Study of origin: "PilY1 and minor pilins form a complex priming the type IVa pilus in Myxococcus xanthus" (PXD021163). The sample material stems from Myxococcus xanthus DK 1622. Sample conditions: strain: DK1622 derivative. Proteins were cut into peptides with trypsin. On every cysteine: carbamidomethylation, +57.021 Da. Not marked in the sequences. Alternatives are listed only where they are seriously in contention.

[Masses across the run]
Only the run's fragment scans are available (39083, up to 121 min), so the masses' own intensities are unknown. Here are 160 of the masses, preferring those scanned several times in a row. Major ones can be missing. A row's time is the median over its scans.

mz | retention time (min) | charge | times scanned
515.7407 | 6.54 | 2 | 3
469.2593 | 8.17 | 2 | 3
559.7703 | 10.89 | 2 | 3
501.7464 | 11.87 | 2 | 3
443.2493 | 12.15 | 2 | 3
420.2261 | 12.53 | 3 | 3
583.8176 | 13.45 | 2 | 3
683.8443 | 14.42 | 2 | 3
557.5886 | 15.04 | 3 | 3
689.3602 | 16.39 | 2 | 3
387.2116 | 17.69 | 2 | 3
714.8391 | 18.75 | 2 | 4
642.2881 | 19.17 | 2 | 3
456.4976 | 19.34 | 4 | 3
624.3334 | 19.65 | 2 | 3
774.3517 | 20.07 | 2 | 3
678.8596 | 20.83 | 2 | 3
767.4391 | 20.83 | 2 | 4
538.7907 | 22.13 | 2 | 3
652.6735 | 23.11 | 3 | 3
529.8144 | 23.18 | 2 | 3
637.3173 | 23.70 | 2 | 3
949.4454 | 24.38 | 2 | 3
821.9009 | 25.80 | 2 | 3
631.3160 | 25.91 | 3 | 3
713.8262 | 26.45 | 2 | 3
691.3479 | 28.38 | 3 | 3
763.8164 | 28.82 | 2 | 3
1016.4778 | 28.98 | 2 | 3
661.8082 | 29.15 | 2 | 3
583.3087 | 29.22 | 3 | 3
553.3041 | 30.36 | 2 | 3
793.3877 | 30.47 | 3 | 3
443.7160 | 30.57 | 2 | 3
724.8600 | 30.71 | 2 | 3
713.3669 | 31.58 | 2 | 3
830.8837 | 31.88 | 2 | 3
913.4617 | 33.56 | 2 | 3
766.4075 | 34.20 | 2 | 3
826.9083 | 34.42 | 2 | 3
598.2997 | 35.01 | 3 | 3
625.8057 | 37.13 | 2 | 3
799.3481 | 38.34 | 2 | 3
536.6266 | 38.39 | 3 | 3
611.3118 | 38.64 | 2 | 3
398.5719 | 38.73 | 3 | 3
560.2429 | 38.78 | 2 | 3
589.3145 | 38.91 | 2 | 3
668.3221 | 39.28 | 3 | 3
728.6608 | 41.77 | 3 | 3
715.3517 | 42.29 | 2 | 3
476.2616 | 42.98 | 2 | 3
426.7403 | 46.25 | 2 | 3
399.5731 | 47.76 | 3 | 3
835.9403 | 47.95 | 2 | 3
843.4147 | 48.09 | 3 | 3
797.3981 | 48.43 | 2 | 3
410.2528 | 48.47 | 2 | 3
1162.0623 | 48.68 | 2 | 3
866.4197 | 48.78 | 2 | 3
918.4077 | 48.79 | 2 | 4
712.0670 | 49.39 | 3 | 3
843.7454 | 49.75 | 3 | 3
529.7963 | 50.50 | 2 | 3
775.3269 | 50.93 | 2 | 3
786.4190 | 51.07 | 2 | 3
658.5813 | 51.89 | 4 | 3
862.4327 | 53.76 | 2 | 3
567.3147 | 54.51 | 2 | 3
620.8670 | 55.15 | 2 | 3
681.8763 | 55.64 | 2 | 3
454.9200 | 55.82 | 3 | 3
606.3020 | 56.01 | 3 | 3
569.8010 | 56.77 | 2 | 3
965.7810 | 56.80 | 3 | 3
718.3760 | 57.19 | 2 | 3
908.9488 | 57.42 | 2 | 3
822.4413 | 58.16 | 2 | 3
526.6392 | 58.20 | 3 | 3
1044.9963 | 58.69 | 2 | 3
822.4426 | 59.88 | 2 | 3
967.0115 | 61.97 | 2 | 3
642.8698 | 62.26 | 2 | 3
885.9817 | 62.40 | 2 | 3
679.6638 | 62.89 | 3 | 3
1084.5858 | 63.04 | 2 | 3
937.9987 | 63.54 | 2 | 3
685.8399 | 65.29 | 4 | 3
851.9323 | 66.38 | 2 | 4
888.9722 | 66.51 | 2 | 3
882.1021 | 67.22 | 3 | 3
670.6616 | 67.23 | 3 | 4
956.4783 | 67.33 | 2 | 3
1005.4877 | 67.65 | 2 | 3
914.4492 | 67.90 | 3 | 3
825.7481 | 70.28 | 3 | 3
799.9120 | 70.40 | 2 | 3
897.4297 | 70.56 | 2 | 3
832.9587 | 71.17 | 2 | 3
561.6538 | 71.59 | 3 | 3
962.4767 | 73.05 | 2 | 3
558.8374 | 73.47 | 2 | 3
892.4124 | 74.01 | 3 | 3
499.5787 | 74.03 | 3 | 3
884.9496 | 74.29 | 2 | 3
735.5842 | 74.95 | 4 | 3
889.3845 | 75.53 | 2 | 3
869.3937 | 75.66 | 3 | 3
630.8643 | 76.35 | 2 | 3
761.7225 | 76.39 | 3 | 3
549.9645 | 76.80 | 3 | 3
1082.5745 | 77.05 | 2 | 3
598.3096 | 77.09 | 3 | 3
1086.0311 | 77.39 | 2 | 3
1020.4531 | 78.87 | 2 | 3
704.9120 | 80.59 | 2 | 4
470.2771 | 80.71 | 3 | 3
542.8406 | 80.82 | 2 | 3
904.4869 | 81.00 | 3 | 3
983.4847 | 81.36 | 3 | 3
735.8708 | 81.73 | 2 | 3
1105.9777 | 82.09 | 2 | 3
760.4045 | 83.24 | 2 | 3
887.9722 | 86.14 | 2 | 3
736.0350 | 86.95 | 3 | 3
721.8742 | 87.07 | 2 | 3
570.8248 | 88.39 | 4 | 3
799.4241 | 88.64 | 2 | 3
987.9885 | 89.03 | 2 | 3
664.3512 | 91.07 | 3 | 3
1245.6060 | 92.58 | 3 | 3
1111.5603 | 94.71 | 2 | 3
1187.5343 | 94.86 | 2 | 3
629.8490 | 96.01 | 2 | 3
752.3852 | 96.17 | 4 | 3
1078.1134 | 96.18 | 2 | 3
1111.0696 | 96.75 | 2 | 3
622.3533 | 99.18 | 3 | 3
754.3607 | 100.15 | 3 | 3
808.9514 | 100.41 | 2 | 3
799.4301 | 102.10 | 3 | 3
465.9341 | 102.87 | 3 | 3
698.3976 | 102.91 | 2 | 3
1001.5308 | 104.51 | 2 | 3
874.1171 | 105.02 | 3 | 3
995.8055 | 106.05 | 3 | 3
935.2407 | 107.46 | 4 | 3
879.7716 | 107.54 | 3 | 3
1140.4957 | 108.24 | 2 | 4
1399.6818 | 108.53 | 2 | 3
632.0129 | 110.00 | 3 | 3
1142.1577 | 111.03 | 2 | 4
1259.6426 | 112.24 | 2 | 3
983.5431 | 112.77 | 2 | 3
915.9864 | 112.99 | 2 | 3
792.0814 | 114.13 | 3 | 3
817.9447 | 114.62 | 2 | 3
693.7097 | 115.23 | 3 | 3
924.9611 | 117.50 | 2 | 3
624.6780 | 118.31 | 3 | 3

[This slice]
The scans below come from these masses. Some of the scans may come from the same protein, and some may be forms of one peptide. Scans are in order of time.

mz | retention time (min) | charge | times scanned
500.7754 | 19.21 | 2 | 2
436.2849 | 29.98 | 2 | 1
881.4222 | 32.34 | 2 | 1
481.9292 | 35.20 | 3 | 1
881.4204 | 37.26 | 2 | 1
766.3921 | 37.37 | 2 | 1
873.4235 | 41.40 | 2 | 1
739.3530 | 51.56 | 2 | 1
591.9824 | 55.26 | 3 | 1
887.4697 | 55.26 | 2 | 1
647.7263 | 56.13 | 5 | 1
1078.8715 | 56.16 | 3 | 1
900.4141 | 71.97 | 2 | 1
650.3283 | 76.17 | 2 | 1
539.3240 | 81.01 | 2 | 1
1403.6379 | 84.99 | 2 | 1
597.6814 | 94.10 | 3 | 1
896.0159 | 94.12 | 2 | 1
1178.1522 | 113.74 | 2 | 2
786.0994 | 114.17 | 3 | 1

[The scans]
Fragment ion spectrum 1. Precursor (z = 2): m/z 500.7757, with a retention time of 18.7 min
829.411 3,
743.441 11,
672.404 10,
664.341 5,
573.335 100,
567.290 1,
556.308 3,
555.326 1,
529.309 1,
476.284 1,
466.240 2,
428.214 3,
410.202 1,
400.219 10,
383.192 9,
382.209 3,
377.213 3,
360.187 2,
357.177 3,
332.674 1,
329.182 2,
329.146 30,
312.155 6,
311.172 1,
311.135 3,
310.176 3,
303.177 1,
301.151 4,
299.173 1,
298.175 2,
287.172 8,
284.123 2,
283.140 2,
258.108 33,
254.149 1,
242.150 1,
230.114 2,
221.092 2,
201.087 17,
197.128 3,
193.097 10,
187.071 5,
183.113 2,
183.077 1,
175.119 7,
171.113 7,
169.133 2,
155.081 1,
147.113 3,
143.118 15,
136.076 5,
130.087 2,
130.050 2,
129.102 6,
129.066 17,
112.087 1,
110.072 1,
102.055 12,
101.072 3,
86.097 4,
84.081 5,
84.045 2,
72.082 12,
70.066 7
Peak labels: 70.066 -> Imm-P, 72.082 -> Imm-V, 84.045 -> Imm-E-H2O, 101.072 -> a2, 102.055 -> Imm-E, 112.087 -> Imm-R-NH3, 129.066 -> b2, 143.118 -> int(AV-CO), 169.133 -> int(VP-CO), 171.113 -> int(AV), 175.119 -> y1, 183.077 -> int(EA-H2O), 187.071 -> int(GE), 197.128 -> int(VP), 201.087 -> int(EA), 230.114 -> a3, 258.108 -> b3, 287.172 -> y5^2, 298.175 -> int(PVT), 301.151 -> a4, 311.135 -> b4-H2O, 329.146 -> b4, 357.177 -> int(GEAV), 360.187 -> y3-NH3, 377.213 -> y3, 400.219 -> a5, 410.202 -> b5-H2O, 428.214 -> b5, 476.284 -> y4, 555.326 -> y5-H2O, 556.308 -> y5-NH3, 573.335 -> y5, 672.404 -> y6, 743.441 -> y7
Ranked matches:
1) AGEAVPVTTR | 0.99
Source protein: NADH dehydrogenase I, G subunit (MXAN_2728, Q1D8S8)

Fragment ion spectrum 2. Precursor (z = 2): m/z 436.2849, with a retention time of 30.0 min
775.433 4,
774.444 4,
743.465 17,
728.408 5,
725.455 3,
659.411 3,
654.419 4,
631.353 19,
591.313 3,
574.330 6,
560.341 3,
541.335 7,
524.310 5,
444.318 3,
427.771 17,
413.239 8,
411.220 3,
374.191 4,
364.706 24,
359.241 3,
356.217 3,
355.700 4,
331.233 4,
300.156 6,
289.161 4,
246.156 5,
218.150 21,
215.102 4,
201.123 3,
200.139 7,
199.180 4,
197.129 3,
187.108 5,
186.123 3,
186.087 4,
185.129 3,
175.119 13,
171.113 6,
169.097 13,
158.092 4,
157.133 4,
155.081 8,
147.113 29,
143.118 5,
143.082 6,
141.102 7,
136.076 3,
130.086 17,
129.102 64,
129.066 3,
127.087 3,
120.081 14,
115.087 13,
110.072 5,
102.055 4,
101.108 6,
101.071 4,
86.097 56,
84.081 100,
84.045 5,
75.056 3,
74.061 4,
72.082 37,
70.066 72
Peak labels: 84.045 -> Imm-E-H2O, 84.081 -> Imm-K-NH3, 86.097 -> Imm-L/I, 101.108 -> a1, 102.055 -> Imm-E, 129.102 -> y1-H2O, 130.086 -> y1-NH3, 147.113 -> y1, 169.097 -> b2-NH3, 186.123 -> b2, 200.139 -> y2-H2O, 201.123 -> y2-NH3, 218.150 -> y2, 300.156 -> int(GLE), 331.233 -> y3, 356.217 -> int(LEL), 411.220 -> b4-NH3, 413.239 -> int(GLEL), 427.771 -> precursor-NH3^2, 444.318 -> y4, 524.310 -> b5-NH3, 541.335 -> b5, 654.419 -> b6, 725.455 -> b7, 743.465 -> y7
Ranked matches:
1) KGLELIAK | 0.99
Source protein: NADH dehydrogenase I, G subunit (MXAN_2728, Q1D8S8)

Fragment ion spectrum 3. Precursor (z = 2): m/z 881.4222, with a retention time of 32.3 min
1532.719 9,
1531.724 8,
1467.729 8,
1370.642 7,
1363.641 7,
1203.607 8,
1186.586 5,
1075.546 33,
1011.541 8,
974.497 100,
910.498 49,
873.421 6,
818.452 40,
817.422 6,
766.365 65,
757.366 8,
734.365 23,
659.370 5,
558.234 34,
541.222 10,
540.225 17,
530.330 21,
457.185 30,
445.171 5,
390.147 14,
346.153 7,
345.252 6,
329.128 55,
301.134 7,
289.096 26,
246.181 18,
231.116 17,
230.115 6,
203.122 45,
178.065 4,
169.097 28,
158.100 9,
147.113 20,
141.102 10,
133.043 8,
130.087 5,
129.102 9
Peak labels: 129.102 -> y1-H2O, 130.087 -> y1-NH3, 133.043 -> Imm-C(cam), 141.102 -> int(PA-CO), 147.113 -> y1, 169.097 -> int(PA), 203.122 -> a2, 230.115 -> int(QT), 231.116 -> b2, 246.181 -> y2, 289.096 -> int(CQ), 329.128 -> int(PAC), 345.252 -> y3, 390.147 -> int(CQT), 457.185 -> int(PACQ), 530.330 -> y5, 541.222 -> b5-H2O, 558.234 -> int(PACQT), 659.370 -> y6, 734.365 -> y14-CH4SO^2, 757.366 -> y14-H2O^2, 766.365 -> y14^2, 910.498 -> y9-CH4SO, 974.497 -> y9, 1011.541 -> y10-CH4SO, 1075.546 -> y10, 1186.586 -> y11-NH3, 1203.607 -> y11, 1363.641 -> y12, 1467.729 -> y14-CH4SO, 1531.724 -> y14, 1532.719 -> y14 13C
Ranked matches:
1) MVPACQTPM[Oxidation]AEGQVVK | 0.99
Source protein: NADH dehydrogenase I, G subunit (MXAN_2728, Q1D8S8)

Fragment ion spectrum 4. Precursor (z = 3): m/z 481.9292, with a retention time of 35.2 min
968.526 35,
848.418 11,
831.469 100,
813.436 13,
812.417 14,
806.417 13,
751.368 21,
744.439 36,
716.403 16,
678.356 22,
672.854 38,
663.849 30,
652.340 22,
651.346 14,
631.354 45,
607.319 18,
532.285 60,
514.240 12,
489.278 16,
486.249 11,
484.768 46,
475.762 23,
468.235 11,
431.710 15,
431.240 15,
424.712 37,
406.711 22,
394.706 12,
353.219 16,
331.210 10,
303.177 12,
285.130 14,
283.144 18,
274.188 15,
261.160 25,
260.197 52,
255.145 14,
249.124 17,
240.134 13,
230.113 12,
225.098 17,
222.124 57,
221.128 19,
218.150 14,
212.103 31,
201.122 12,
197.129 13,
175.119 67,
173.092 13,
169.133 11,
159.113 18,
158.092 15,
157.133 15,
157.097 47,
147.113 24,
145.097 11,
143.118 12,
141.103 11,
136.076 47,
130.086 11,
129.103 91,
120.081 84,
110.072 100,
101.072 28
Peak labels: 101.072 -> Imm-Q, 110.072 -> Imm-H, 120.081 -> Imm-F, 129.103 -> a2, 145.097 -> int(TA-CO), 157.097 -> b2, 158.092 -> y1-NH3, 173.092 -> int(TA), 175.119 -> y1, 201.122 -> int(SL), 212.103 -> int(TQ-H2O), 225.098 -> int(HS), 230.113 -> int(TQ), 240.134 -> b3-H2O, 303.177 -> y2, 431.240 -> y3, 475.762 -> y8-H2O^2, 484.768 -> y8^2, 532.285 -> y4, 631.354 -> y5, 663.849 -> y12-H2O^2, 672.854 -> y12^2, 744.439 -> y6, 831.469 -> y7, 968.526 -> y8
Ranked matches:
1) VGTAFHSLVTQQR | 0.99
Source protein: Patatin-like phospholipase family protein (MXAN_3780, Q1D5W1)

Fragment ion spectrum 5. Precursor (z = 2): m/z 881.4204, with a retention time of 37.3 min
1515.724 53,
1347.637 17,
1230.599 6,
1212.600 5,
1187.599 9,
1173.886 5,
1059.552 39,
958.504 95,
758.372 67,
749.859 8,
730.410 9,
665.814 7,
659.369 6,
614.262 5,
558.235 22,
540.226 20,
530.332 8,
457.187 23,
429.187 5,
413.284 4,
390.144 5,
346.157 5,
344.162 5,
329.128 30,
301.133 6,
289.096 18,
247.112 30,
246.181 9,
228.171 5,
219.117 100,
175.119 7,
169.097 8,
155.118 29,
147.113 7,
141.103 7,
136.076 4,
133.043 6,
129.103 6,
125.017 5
Same precursor as scan 3, but 5 min later. A modification may sit on another residue here, which would move the fragments between the two sites. The peaks in common include that scan's y1, y2, y5 and y6.
Peak labels: 129.103 -> y1-H2O, 133.043 -> Imm-C(cam), 141.103 -> int(PA-CO), 147.113 -> y1, 169.097 -> int(PA), 219.117 -> a2, 228.171 -> y2-H2O, 246.181 -> y2, 247.112 -> b2, 289.096 -> int(CQ), 329.128 -> int(PAC), 344.162 -> b3, 390.144 -> int(CQT), 457.187 -> int(PACQ), 530.332 -> y5, 558.235 -> int(PACQT), 614.262 -> int(PMAEGQ), 659.369 -> y6, 665.814 -> y12-NH3^2, 730.410 -> y7, 749.859 -> y14-NH3^2, 758.372 -> y14^2, 958.504 -> y9, 1059.552 -> y10, 1187.599 -> y11, 1347.637 -> y12, 1515.724 -> y14
Ranked matches:
1) M[Oxidation]VPACQTPMAEGQVVK | 0.99
Source protein: NADH dehydrogenase I, G subunit (MXAN_2728, Q1D8S8)

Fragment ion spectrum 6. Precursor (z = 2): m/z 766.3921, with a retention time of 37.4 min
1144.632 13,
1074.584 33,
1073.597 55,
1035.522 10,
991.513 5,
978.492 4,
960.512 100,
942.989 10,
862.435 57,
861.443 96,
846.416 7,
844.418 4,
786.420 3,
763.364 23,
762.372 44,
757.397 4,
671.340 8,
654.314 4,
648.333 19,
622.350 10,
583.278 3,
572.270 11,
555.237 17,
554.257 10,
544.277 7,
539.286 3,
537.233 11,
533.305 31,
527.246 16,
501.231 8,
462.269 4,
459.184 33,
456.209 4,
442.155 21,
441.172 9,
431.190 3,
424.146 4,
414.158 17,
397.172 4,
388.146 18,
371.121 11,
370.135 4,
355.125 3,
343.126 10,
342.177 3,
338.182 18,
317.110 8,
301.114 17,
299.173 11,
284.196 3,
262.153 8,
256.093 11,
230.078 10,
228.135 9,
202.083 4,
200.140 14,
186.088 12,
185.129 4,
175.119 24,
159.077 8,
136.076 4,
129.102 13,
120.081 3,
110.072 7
Peak labels: 159.077 -> b2, 175.119 -> y1, 185.129 -> int(AL), 186.088 -> int(NA), 202.083 -> int(SN), 230.078 -> int(ND), 256.093 -> b3-NH3, 262.153 -> y2, 284.196 -> int(ALV), 299.173 -> int(NAL), 301.114 -> int(NDA), 370.135 -> b4-NH3, 441.172 -> b5-NH3, 462.269 -> y4, 533.305 -> y5, 554.257 -> b6-NH3, 648.333 -> y6, 762.372 -> y7, 844.418 -> y8-NH3, 861.443 -> y8, 960.512 -> y9, 1073.597 -> y10, 1144.632 -> y11
Ranked matches:
1) ASNNALVVNDATVSR as its M+1 isotope | 0.90
Source protein: FHA domain-containing protein (MXAN_0883, Q1DDX9)

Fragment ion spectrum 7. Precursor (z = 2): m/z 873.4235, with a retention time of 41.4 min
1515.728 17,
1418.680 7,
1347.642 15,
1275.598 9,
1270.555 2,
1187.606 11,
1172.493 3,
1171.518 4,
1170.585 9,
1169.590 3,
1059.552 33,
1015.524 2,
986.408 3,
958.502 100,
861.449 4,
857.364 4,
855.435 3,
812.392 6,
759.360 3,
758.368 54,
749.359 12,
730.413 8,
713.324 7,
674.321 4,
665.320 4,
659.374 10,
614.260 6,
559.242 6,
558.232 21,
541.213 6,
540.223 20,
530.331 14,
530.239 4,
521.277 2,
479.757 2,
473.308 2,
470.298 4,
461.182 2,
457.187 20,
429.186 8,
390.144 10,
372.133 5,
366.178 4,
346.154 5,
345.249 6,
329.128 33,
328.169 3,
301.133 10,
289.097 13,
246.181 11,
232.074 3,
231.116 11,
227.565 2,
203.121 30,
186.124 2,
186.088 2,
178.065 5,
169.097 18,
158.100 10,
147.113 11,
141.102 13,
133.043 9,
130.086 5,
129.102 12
Compared with scan 5, this peptide measures about 15.99 Da lighter. Recurring here: that scan's y6, y7, y9, y10, y11, y12, y14 and y14^2. Shifted by that mass: scan 5's b2 to 231.116, b3 to 328.169.
Peak labels: 129.102 -> y1-H2O, 130.086 -> y1-NH3, 133.043 -> Imm-C(cam), 141.102 -> int(PA-CO), 147.113 -> y1, 169.097 -> int(PA), 186.088 -> int(GQ), 203.121 -> a2, 231.116 -> b2, 232.074 -> int(AC), 246.181 -> y2, 289.097 -> int(CQ), 328.169 -> b3, 329.128 -> int(PAC), 345.249 -> y3, 372.133 -> int(CQT-H2O), 390.144 -> int(CQT), 457.187 -> int(PACQ), 461.182 -> int(ACQT), 473.308 -> y4, 479.757 -> y9^2, 521.277 -> y10-H2O^2, 530.331 -> y5, 558.232 -> int(PACQT), 559.242 -> b5, 614.260 -> int(PMAEGQ), 659.374 -> y6, 665.320 -> y12-H2O^2, 674.321 -> y12^2, 730.413 -> y7, 749.359 -> y14-H2O^2, 758.368 -> y14^2, 861.449 -> y8, 958.502 -> y9, 1059.552 -> y10, 1169.590 -> y11-H2O, 1170.585 -> y11-NH3, 1187.606 -> y11, 1347.642 -> y12, 1418.680 -> y13, 1515.728 -> y14
Ranked matches:
1) MVPACQTPMAEGQVVK | 0.99
Source protein: NADH dehydrogenase I, G subunit (MXAN_2728, Q1D8S8)

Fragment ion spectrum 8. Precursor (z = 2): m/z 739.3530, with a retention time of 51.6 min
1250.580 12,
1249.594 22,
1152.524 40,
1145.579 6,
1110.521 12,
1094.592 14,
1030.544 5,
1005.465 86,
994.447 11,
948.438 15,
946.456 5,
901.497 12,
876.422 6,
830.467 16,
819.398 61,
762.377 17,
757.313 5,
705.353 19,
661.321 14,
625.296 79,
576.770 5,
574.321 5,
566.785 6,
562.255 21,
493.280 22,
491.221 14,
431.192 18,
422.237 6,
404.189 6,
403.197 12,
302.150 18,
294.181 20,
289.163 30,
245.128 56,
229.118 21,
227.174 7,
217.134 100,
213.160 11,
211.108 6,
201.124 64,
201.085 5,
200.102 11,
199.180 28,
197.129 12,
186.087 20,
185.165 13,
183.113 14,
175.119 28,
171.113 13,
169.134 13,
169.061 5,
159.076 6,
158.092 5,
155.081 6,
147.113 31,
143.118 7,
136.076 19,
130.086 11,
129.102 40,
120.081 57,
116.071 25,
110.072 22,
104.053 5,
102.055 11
Peak labels: 102.055 -> a1, 120.081 -> Imm-F, 129.102 -> y1-H2O, 130.086 -> y1-NH3, 147.113 -> y1, 155.081 -> int(GP), 169.134 -> int(VP-CO), 197.129 -> int(VP), 200.102 -> int(AQ), 201.124 -> a2, 211.108 -> b2-H2O, 217.134 -> int(PF-CO), 229.118 -> b2, 245.128 -> int(PF), 294.181 -> y2, 302.150 -> int(PFG), 422.237 -> y3, 431.192 -> int(PFGE), 493.280 -> y4, 576.770 -> y11^2, 625.296 -> y12^2, 705.353 -> y6, 762.377 -> y7, 819.398 -> y8, 948.438 -> y9, 1005.465 -> y10, 1152.524 -> y11, 1249.594 -> y12
Ranked matches:
1) EVPFGEGGPDAQFK | 0.99
Source protein: Patatin-like phospholipase family protein (MXAN_3780, Q1D5W1)

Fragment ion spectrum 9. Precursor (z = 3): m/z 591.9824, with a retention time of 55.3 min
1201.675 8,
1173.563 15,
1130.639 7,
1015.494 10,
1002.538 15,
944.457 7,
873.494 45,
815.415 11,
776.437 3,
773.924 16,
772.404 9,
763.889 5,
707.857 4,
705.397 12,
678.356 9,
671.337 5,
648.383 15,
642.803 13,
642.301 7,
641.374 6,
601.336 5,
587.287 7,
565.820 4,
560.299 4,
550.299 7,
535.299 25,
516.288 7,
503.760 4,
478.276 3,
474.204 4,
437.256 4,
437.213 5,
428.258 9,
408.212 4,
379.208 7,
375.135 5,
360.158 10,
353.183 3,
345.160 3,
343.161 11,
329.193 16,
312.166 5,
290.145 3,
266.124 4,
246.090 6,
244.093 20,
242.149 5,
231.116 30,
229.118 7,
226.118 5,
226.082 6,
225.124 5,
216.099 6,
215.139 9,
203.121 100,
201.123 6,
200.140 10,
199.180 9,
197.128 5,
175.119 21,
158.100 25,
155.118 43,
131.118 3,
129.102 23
Peak labels: 175.119 -> y1, 200.140 -> int(AK), 201.123 -> int(EV-CO), 203.121 -> a2, 216.099 -> int(NE-CO), 226.082 -> int(NE-H2O), 226.118 -> int(PQ), 229.118 -> int(EV), 231.116 -> b2, 242.149 -> int(QL), 244.093 -> int(NE), 246.090 -> int(MN), 343.161 -> int(NEV), 345.160 -> b3, 375.135 -> int(MNE), 379.208 -> y3, 437.256 -> y8^2, 474.204 -> b4, 478.276 -> y4, 535.299 -> y5, 565.820 -> y10^2, 601.336 -> y11^2, 648.383 -> y6, 772.404 -> b7, 776.437 -> y7, 873.494 -> y8, 1002.538 -> y9, 1130.639 -> y10, 1201.675 -> y11
Ranked matches:
1) VMNEVAKEPQLGVFGR | 0.99
Source protein: NADH dehydrogenase I, G subunit (MXAN_2728, Q1D8S8)
Another precursor seems to contribute: MVELQGTAEHQLFDR [z=3] - 290.145 -> y2, 360.158 -> b3, 437.213 -> y3, 550.299 -> y4, 678.356 -> y5, 815.415 -> y6, 944.457 -> y7, 1015.494 -> y8, 1173.563 -> y10

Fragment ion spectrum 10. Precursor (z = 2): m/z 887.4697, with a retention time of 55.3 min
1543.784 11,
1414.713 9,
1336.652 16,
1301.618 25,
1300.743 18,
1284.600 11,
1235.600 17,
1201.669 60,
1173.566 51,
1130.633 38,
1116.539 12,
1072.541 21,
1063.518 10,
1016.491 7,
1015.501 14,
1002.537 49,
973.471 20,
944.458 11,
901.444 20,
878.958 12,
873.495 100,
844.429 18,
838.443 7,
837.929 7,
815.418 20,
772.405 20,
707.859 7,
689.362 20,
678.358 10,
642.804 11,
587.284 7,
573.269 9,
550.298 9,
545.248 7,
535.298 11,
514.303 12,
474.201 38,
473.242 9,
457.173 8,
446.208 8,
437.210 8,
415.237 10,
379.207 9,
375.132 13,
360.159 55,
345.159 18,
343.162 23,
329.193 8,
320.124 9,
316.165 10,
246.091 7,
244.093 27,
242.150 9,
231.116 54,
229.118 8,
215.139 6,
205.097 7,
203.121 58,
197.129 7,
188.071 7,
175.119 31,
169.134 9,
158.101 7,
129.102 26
Same neutral mass as scan 9, in a different charge state and at about the same time. The peaks in common include that scan's b7, y1, y3, y5, y8, y9, y10 and y11.
Peak labels: 175.119 -> y1, 203.121 -> a2, 205.097 -> int(FG), 229.118 -> int(EV), 231.116 -> b2, 242.150 -> int(QL), 244.093 -> int(NE), 246.091 -> int(MN), 343.162 -> int(NEV), 345.159 -> b3, 375.132 -> int(MNE), 379.207 -> y3, 446.208 -> a4, 457.173 -> b4-NH3, 474.201 -> b4, 535.298 -> y5, 573.269 -> b5, 689.362 -> b13-H2O^2, 772.405 -> b7, 837.929 -> y15^2, 873.495 -> y8, 878.958 -> precursor-NH3^2, 901.444 -> b8, 1002.537 -> y9, 1130.633 -> y10, 1201.669 -> y11, 1300.743 -> y12
Ranked matches:
1) VMNEVAKEPQLGVFGR | 0.99
Source protein: NADH dehydrogenase I, G subunit (MXAN_2728, Q1D8S8)
Another precursor seems to contribute: MVELQGTAEHQLFDR [z=2] - 360.159 -> b3, 473.242 -> b4, 550.298 -> y4, 678.358 -> y5, 815.418 -> y6, 944.458 -> y7, 1015.501 -> y8, 1116.539 -> y9, 1173.566 -> y10, 1301.618 -> y11, 1414.713 -> y12

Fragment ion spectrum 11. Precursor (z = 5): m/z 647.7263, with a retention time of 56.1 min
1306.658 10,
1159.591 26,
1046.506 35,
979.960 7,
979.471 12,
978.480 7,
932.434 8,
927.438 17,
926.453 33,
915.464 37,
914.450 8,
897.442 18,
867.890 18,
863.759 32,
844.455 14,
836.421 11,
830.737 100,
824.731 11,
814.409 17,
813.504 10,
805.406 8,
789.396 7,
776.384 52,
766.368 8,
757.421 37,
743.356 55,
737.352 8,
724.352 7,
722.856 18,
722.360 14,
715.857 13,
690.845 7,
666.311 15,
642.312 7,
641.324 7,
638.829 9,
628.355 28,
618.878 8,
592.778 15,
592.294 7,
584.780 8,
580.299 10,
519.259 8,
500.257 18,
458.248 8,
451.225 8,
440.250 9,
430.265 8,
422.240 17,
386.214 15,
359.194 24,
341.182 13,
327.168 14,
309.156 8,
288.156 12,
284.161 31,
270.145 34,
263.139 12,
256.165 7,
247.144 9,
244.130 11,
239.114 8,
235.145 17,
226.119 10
Peak labels: 235.145 -> int(VY-CO), 244.130 -> int(DK), 263.139 -> int(VY), 270.145 -> int(VST-H2O), 284.161 -> b3-H2O, 288.156 -> int(VST), 341.182 -> b4-H2O, 359.194 -> b4, 386.214 -> y3, 440.250 -> b5-H2O, 500.257 -> y4, 580.299 -> y10^2, 628.355 -> y5, 722.360 -> y12^2, 722.856 -> y12^2 13C, 724.352 -> y20^3, 743.356 -> y21^3, 776.384 -> y22^3, 814.409 -> y7, 830.737 -> y23^3, 863.759 -> y24^3, 897.442 -> y25^3, 915.464 -> y8, 926.453 -> y26^3, 978.480 -> y28^3, 979.471 -> y18^2, 1046.506 -> y9, 1159.591 -> y10, 1306.658 -> y11
Ranked matches:
1) STLGVSTVYVGGRPSGSADHFLMTADKNPNR | 0.99
Source protein: NADH dehydrogenase I, G subunit (MXAN_2728, Q1D8S8)

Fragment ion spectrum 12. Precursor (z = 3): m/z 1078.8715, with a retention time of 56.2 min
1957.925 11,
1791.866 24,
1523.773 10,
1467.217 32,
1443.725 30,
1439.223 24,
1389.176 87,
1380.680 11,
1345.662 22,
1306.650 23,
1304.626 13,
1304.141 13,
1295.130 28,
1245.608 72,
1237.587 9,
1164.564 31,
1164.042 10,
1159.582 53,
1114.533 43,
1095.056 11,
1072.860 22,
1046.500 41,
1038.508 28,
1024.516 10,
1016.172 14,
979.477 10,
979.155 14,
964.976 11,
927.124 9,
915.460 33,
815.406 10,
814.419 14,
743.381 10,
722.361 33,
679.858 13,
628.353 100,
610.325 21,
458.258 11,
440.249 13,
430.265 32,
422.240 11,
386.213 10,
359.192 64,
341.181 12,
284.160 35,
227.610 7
Same neutral mass as scan 11, in a different charge state and at about the same time. The peaks in common include scan 11's y5, y7, y8, y9, y10, y11, y12^2 and y18^2.
Peak labels: 284.160 -> b3-H2O, 341.181 -> b4-H2O, 359.192 -> b4, 386.213 -> y3, 430.265 -> a5, 440.249 -> b5-H2O, 458.258 -> b5, 628.353 -> y5, 722.361 -> y12^2, 743.381 -> y6, 814.419 -> y7, 815.406 -> y14^2, 915.460 -> y8, 964.976 -> b20^2, 979.477 -> y18^2, 1016.172 -> y29^3, 1038.508 -> b21^2, 1046.500 -> y9, 1072.860 -> precursor-H2O^3, 1095.056 -> b22^2, 1114.533 -> y21^2, 1159.582 -> y10, 1237.587 -> b25-H2O^2, 1245.608 -> y23^2, 1295.130 -> y24^2, 1304.141 -> b26^2, 1306.650 -> y11, 1345.662 -> y25^2, 1380.680 -> y26-NH3^2, 1389.176 -> y26^2, 1443.725 -> y12, 1467.217 -> y28^2, 1523.773 -> y29^2, 1791.866 -> b19, 1957.925 -> y18
Ranked matches:
1) STLGVSTVYVGGRPSGSADHFLMTADKNPNR | 0.99
Source protein: NADH dehydrogenase I, G subunit (MXAN_2728, Q1D8S8)

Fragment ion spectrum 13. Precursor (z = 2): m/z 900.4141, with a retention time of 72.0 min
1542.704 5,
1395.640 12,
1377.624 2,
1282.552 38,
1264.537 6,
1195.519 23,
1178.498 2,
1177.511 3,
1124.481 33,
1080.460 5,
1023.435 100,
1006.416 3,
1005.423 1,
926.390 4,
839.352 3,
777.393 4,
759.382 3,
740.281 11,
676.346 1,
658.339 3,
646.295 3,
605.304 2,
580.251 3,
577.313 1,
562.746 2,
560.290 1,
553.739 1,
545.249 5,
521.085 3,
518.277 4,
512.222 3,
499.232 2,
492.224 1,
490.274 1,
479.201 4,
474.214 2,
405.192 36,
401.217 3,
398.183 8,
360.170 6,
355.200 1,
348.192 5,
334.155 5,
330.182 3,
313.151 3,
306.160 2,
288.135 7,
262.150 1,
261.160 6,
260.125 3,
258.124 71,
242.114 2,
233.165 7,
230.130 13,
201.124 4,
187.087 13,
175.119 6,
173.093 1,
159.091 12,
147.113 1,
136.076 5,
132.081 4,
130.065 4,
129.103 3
Peak labels: 159.091 -> Imm-W, 173.093 -> int(AT), 175.119 -> y1, 201.124 -> int(LS), 230.130 -> a2, 233.165 -> int(FL-CO), 242.114 -> int(SAT-H2O), 258.124 -> b2, 260.125 -> int(SAT), 261.160 -> int(FL), 262.150 -> y2, 306.160 -> int(WF-CO), 330.182 -> int(FLS-H2O), 334.155 -> int(WF), 348.192 -> int(FLS), 405.192 -> b3, 479.201 -> y4, 512.222 -> y9^2, 518.277 -> b4, 553.739 -> y10-H2O^2, 562.746 -> y10^2, 577.313 -> a5, 580.251 -> y5, 605.304 -> b5, 658.339 -> b6-H2O, 676.346 -> b6, 740.281 -> y6, 759.382 -> b7-H2O, 777.393 -> b7, 839.352 -> y7, 926.390 -> y8, 1005.423 -> y9-H2O, 1006.416 -> y9-NH3, 1023.435 -> y9, 1124.481 -> y10, 1177.511 -> y11-H2O, 1178.498 -> y11-NH3, 1195.519 -> y11, 1264.537 -> y12-H2O, 1282.552 -> y12, 1377.624 -> y13-H2O, 1395.640 -> y13, 1542.704 -> y14
Ranked matches:
1) AWFLSATPSVCTGCSR | 0.99
Source protein: NADH dehydrogenase I, G subunit (MXAN_2728, Q1D8S8)

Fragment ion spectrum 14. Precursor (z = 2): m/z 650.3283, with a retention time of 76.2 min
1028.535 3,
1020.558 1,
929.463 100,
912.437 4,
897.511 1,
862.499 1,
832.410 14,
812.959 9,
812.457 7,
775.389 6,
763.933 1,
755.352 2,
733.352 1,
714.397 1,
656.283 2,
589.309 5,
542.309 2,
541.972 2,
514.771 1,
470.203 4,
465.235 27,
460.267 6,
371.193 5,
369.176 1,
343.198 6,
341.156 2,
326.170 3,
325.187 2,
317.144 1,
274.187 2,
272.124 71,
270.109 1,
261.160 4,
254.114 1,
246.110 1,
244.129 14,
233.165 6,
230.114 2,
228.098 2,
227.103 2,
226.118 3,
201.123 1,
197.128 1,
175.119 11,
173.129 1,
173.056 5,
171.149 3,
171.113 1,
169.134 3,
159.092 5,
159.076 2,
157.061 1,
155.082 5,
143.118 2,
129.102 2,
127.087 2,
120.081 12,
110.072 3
Peak labels: 127.087 -> int(PG-CO), 155.082 -> int(PG), 159.092 -> Imm-W, 169.134 -> int(VP-CO), 173.056 -> b2, 175.119 -> y1, 197.128 -> int(VP), 244.129 -> a3, 254.114 -> b3-H2O, 272.124 -> b3, 274.187 -> y2, 343.198 -> a4, 371.193 -> b4, 460.267 -> y3, 465.235 -> y7^2, 470.203 -> int(PGWE), 514.771 -> y8^2, 589.309 -> y4, 656.283 -> int(PGWEW), 755.352 -> int(PGWEWV), 775.389 -> y5, 832.410 -> y6, 912.437 -> y7-NH3, 929.463 -> y7, 1028.535 -> y8
Ranked matches:
1) GDVVPGWEWVR | 0.99
Source protein: NADH dehydrogenase I, G subunit (MXAN_2728, Q1D8S8)

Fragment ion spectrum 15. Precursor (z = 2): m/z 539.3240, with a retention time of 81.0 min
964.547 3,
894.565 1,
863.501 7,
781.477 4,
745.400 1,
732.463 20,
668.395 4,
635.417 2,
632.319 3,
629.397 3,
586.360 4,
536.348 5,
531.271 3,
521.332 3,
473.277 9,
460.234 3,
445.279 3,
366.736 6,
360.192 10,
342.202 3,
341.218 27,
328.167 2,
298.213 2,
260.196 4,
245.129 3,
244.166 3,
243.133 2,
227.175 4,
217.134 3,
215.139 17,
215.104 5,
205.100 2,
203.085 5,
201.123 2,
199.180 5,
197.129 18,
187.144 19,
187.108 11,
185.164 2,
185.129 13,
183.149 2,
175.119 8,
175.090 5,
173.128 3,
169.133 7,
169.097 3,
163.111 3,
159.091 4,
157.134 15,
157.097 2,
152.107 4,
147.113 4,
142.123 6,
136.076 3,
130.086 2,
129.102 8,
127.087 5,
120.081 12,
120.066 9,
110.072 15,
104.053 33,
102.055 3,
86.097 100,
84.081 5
Peak labels: 84.081 -> Imm-K-NH3, 86.097 -> Imm-L/I, 104.053 -> Imm-M, 129.102 -> y1-H2O, 130.086 -> y1-NH3, 136.076 -> Imm-Y, 147.113 -> y1, 187.144 -> a2, 197.129 -> b2-H2O, 199.180 -> int(LL-CO), 215.139 -> b2, 227.175 -> int(LL), 260.196 -> y2, 328.167 -> b3-H2O, 360.192 -> int(PVY), 366.736 -> y6^2, 473.277 -> int(PVYL), 536.348 -> y4, 586.360 -> int(PVYLL), 635.417 -> y5, 732.463 -> y6, 863.501 -> y7, 964.547 -> y8
Ranked matches:
1) LTMPVYLLK | 0.99
Source protein: Patatin-like phospholipase family protein (MXAN_3780, Q1D5W1)
Another precursor seems to contribute: ALLLDIVPPK [z=2] - 185.129 -> b2, 244.166 -> y2, 298.213 -> b3, 341.218 -> y3, 668.395 -> y6, 781.477 -> y7, 894.565 -> y8

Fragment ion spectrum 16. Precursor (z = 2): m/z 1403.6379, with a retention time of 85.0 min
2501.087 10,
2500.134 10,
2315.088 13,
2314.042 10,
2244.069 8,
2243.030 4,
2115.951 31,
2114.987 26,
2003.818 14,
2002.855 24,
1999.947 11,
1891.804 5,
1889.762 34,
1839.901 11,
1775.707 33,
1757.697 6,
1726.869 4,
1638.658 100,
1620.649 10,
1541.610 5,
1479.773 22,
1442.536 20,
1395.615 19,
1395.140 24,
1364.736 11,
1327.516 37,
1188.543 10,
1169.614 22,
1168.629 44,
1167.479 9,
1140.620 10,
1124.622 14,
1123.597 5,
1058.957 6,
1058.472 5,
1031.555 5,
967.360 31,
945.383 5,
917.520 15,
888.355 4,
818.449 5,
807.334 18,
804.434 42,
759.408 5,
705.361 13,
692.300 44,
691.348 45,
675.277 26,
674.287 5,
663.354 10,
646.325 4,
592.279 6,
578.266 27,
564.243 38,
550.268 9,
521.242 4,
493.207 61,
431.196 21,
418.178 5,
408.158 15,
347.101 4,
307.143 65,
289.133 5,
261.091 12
Peak labels: 261.091 -> int(ME), 289.133 -> y2-H2O, 307.143 -> y2, 347.101 -> int(GEC), 408.158 -> int(MEF), 418.178 -> y3-H2O, 431.196 -> b4, 493.207 -> y4, 521.242 -> int(MEFL), 550.268 -> a5, 564.243 -> y5, 578.266 -> b5, 663.354 -> a6, 674.287 -> y6-H2O, 675.277 -> y6-NH3, 691.348 -> b6, 692.300 -> y6, 804.434 -> b7, 807.334 -> y7, 888.355 -> y15^2, 917.520 -> b8, 945.383 -> y16^2, 967.360 -> y8, 1031.555 -> b9, 1058.472 -> y18^2, 1140.620 -> a10, 1167.479 -> y10, 1168.629 -> b10, 1188.543 -> y20^2, 1327.516 -> y11, 1364.736 -> b12, 1395.140 -> precursor-NH3^2, 1442.536 -> y12, 1479.773 -> b13, 1541.610 -> y13, 1620.649 -> y14-H2O, 1638.658 -> y14, 1757.697 -> y15-H2O, 1775.707 -> y15, 1839.901 -> b16, 1889.762 -> y16, 1999.947 -> b17, 2002.855 -> y17, 2114.987 -> b18, 2115.951 -> y18, 2243.030 -> b19, 2314.042 -> b20, 2500.134 -> b22
Ranked matches:
1) AVMEFLLLNHPVDCSICDQAGECK | 0.99
Source protein: NADH dehydrogenase I, G subunit (MXAN_2728, Q1D8S8)

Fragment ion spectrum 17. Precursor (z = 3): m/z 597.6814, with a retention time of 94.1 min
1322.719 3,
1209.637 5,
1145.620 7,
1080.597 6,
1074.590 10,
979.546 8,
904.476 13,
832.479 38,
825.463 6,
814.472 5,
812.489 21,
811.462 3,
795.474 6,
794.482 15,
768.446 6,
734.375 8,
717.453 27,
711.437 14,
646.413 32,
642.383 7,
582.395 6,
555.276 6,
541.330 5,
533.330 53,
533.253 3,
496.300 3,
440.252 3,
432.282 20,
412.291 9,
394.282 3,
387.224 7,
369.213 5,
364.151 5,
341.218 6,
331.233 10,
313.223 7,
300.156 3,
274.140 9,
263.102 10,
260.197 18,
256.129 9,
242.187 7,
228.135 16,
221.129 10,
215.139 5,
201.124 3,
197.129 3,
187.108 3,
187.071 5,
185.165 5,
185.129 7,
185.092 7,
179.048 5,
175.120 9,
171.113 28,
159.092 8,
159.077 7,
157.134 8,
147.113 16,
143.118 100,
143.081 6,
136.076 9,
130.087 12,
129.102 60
Peak labels: 129.102 -> y1-H2O, 130.087 -> y1-NH3, 143.118 -> a2, 147.113 -> y1, 157.134 -> int(AL-CO), 159.077 -> int(DA-CO), 171.113 -> b2, 185.129 -> int(AL), 187.071 -> int(DA), 197.129 -> int(LT-H2O), 215.139 -> int(LT), 228.135 -> b3, 242.187 -> y2-H2O, 256.129 -> int(TTA-H2O), 260.197 -> y2, 263.102 -> int(FD), 274.140 -> int(TTA), 300.156 -> int(DAL), 313.223 -> y3-H2O, 331.233 -> y3, 341.218 -> b4, 364.151 -> int(TFD), 387.224 -> int(ALTT), 412.291 -> int(LGLK), 432.282 -> y4, 533.330 -> y5, 582.395 -> b6, 646.413 -> y6, 711.437 -> b7, 717.453 -> y7, 794.482 -> b8-H2O, 812.489 -> b8, 814.472 -> y8-H2O, 832.479 -> y8, 979.546 -> y9, 1074.590 -> b10, 1080.597 -> y10, 1145.620 -> b11, 1209.637 -> y11, 1322.719 -> y12
Ranked matches:
1) GLGLKLETFDALTTALK | 0.99
Source protein: NADH dehydrogenase I, G subunit (MXAN_2728, Q1D8S8)

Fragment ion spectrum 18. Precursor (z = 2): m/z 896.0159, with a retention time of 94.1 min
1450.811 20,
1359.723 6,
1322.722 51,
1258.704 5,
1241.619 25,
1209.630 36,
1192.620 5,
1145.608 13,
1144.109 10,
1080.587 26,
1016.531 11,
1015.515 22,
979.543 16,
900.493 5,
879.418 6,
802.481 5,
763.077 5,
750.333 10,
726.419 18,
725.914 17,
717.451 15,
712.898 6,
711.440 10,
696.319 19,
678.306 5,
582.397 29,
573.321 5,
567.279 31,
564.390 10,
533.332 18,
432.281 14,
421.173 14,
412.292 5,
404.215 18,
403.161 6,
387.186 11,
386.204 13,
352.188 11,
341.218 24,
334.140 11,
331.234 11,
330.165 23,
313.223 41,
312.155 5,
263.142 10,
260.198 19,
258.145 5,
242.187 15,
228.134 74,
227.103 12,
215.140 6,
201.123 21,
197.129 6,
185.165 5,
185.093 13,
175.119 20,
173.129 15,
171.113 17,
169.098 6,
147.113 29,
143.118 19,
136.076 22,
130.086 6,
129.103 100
The same neutral mass as scan 17, at another charge and at about the same time. The peaks in common include that scan's y3, y4, y5, y7, y9, y10, y11 and y12.
Peak labels: 129.103 -> y1-H2O, 130.086 -> y1-NH3, 143.118 -> a2, 147.113 -> y1, 171.113 -> b2, 197.129 -> int(LT-H2O), 215.140 -> int(LT), 228.134 -> b3, 242.187 -> y2-H2O, 260.198 -> y2, 313.223 -> y3-H2O, 331.234 -> y3, 334.140 -> int(FDA), 341.218 -> b4, 412.292 -> int(LGLK), 432.281 -> y4, 533.332 -> y5, 564.390 -> b6-H2O, 573.321 -> b11^2, 582.397 -> b6, 711.440 -> b7, 717.451 -> y7, 725.914 -> y13^2, 726.419 -> y13^2 13C, 979.543 -> y9, 1080.587 -> y10, 1145.608 -> b11, 1192.620 -> y11-NH3, 1209.630 -> y11, 1258.704 -> b12, 1322.722 -> y12, 1450.811 -> y13
Ranked matches:
1) GLGLKLETFDALTTALK | 0.99
Source protein: NADH dehydrogenase I, G subunit (MXAN_2728, Q1D8S8)

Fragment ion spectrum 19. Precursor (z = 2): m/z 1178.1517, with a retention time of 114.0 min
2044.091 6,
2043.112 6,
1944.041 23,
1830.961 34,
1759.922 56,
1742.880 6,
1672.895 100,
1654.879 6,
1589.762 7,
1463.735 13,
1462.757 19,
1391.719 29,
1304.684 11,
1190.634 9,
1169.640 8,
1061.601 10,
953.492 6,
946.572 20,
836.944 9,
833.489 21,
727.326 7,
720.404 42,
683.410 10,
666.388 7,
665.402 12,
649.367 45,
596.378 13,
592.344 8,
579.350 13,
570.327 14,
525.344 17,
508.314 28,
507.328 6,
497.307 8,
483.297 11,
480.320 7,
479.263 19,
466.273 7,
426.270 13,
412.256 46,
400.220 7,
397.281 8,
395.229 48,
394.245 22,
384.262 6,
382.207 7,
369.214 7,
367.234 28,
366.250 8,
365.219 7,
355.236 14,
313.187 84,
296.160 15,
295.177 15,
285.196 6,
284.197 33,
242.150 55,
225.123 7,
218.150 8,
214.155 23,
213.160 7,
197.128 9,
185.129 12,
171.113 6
Peak labels: 171.113 -> int(AV), 185.129 -> int(LA), 213.160 -> int(VL), 214.155 -> a2, 218.150 -> y2, 225.123 -> b2-NH3, 242.150 -> b2, 284.197 -> int(LAV), 295.177 -> b3-H2O, 296.160 -> b3-NH3, 313.187 -> b3, 355.236 -> int(AVLA), 365.219 -> y3, 369.214 -> int(LASP), 384.262 -> a4, 394.245 -> b4-H2O, 395.229 -> b4-NH3, 397.281 -> int(LAVL), 412.256 -> b4, 479.263 -> y4, 507.328 -> b5-H2O, 508.314 -> b5-NH3, 525.344 -> b5, 579.350 -> b6-NH3, 592.344 -> y5, 596.378 -> b6, 649.367 -> y6, 665.402 -> b7-H2O, 666.388 -> b7-NH3, 683.410 -> b7, 720.404 -> y7, 833.489 -> y8, 836.944 -> y16^2, 946.572 -> y9, 1061.601 -> y10, 1169.640 -> precursor-NH3^2, 1190.634 -> y11, 1304.684 -> y12, 1391.719 -> y13, 1462.757 -> y14, 1654.879 -> y16-H2O, 1672.895 -> y16, 1759.922 -> y17, 1830.961 -> y18, 1944.041 -> y19, 2043.112 -> y20
Ranked matches:
1) QLAVLASPLASNEDLLAGLNFAK | 0.99
Source protein: NADH dehydrogenase I, G subunit (MXAN_2728, Q1D8S8)

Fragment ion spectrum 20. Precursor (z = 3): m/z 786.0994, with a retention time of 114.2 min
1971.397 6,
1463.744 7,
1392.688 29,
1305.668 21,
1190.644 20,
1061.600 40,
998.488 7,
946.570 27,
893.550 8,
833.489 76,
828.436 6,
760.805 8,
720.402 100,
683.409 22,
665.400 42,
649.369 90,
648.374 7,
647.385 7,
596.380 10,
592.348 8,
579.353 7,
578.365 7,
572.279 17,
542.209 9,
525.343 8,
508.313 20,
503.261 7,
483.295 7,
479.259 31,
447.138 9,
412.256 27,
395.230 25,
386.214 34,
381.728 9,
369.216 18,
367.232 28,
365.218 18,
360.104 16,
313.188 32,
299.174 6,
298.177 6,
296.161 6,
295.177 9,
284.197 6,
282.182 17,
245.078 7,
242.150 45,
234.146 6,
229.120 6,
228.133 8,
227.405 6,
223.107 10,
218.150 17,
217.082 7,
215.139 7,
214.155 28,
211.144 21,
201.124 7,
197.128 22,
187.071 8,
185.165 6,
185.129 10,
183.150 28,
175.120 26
Compared with scan 19, this peptide measures about 0.99 Da heavier. The peaks in common include that scan's y4, y5, y6, y7, y8, y9, y10 and y11. Moved by the same mass: that scan's y12 to 1305.668, y13 to 1392.688, y14 to 1463.744.
Peak labels: 183.150 -> int(PL-CO), 185.129 -> int(LA), 201.124 -> y2-NH3, 211.144 -> int(PL), 214.155 -> a2, 217.082 -> int(N[Deamidated]E-CO), 218.150 -> y2, 228.133 -> int(LN), 229.120 -> int(DL), 242.150 -> b2, 245.078 -> int(N[Deamidated]E), 282.182 -> int(PLA), 284.197 -> int(LAV), 295.177 -> b3-H2O, 296.161 -> b3-NH3, 298.177 -> int(SPL), 313.188 -> b3, 360.104 -> int(N[Deamidated]ED), 365.218 -> y3, 369.216 -> int(LASP), 395.230 -> b4-NH3, 412.256 -> b4, 447.138 -> int(SN[Deamidated]ED), 479.259 -> y4, 508.313 -> b5-NH3, 525.343 -> b5, 578.365 -> b6-H2O, 579.353 -> b6-NH3, 592.348 -> y5, 596.380 -> b6, 649.369 -> y6, 665.400 -> b7-H2O, 683.409 -> b7, 720.402 -> y7, 828.436 -> y16-H2O^2, 833.489 -> y8, 893.550 -> b9, 946.570 -> y9, 1061.600 -> y10, 1190.644 -> y11, 1305.668 -> y12, 1392.688 -> y13, 1463.744 -> y14
Ranked matches:
1) QLAVLASPLASN[Deamidated]EDLLAGLNFAK | 0.98
Source protein: NADH dehydrogenase I, G subunit (MXAN_2728, Q1D8S8)

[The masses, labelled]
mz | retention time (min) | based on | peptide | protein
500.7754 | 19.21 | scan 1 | AGEAVPVTTR | NADH dehydrogenase I, G subunit (Q1D8S8)
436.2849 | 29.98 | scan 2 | KGLELIAK | NADH dehydrogenase I, G subunit (Q1D8S8)
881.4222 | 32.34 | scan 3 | MVPACQTPM[Oxidation]AEGQVVK | NADH dehydrogenase I, G subunit (Q1D8S8)
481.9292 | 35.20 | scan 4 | VGTAFHSLVTQQR | Patatin-like phospholipase family protein (Q1D5W1)
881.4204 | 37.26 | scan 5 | M[Oxidation]VPACQTPMAEGQVVK | NADH dehydrogenase I, G subunit (Q1D8S8)
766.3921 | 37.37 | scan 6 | ASNNALVVNDATVSR as its M+1 isotope | FHA domain-containing protein (Q1DDX9)
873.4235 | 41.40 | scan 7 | MVPACQTPMAEGQVVK | NADH dehydrogenase I, G subunit (Q1D8S8)
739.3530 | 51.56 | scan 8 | EVPFGEGGPDAQFK | Patatin-like phospholipase family protein (Q1D5W1)
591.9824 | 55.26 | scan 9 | VMNEVAKEPQLGVFGR | NADH dehydrogenase I, G subunit (Q1D8S8)
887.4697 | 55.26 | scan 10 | VMNEVAKEPQLGVFGR | NADH dehydrogenase I, G subunit (Q1D8S8)
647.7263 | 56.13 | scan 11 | STLGVSTVYVGGRPSGSADHFLMTADKNPNR | NADH dehydrogenase I, G subunit (Q1D8S8)
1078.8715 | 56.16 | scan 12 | STLGVSTVYVGGRPSGSADHFLMTADKNPNR | NADH dehydrogenase I, G subunit (Q1D8S8)
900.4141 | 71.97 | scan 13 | AWFLSATPSVCTGCSR | NADH dehydrogenase I, G subunit (Q1D8S8)
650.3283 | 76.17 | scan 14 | GDVVPGWEWVR | NADH dehydrogenase I, G subunit (Q1D8S8)
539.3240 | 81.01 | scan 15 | LTMPVYLLK | Patatin-like phospholipase family protein (Q1D5W1)
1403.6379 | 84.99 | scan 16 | AVMEFLLLNHPVDCSICDQAGECK | NADH dehydrogenase I, G subunit (Q1D8S8)
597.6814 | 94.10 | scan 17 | GLGLKLETFDALTTALK | NADH dehydrogenase I, G subunit (Q1D8S8)
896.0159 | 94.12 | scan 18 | GLGLKLETFDALTTALK | NADH dehydrogenase I, G subunit (Q1D8S8)
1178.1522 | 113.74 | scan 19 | QLAVLASPLASNEDLLAGLNFAK | NADH dehydrogenase I, G subunit (Q1D8S8)
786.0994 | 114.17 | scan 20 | QLAVLASPLASN[Deamidated]EDLLAGLNFAK | NADH dehydrogenase I, G subunit (Q1D8S8)

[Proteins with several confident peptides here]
- Scans 1, 2, 3, 5, 7, 9, 10, 11, 12, 13, 14, 16, 17, 18, 19 and 20: 10 peptides of NADH dehydrogenase I, G subunit (MXAN_2728, Q1D8S8). These scans cover residues 47-62, 74-97, 145-160, 202-217, 274-283, 302-380 and 459-469 of its 541 residues.
- Scans 4, 8 and 15: 3 peptides of Patatin-like phospholipase family protein (MXAN_3780, Q1D5W1). These scans cover residues 299-312, 673-685 and 843-851 of its 881 residues.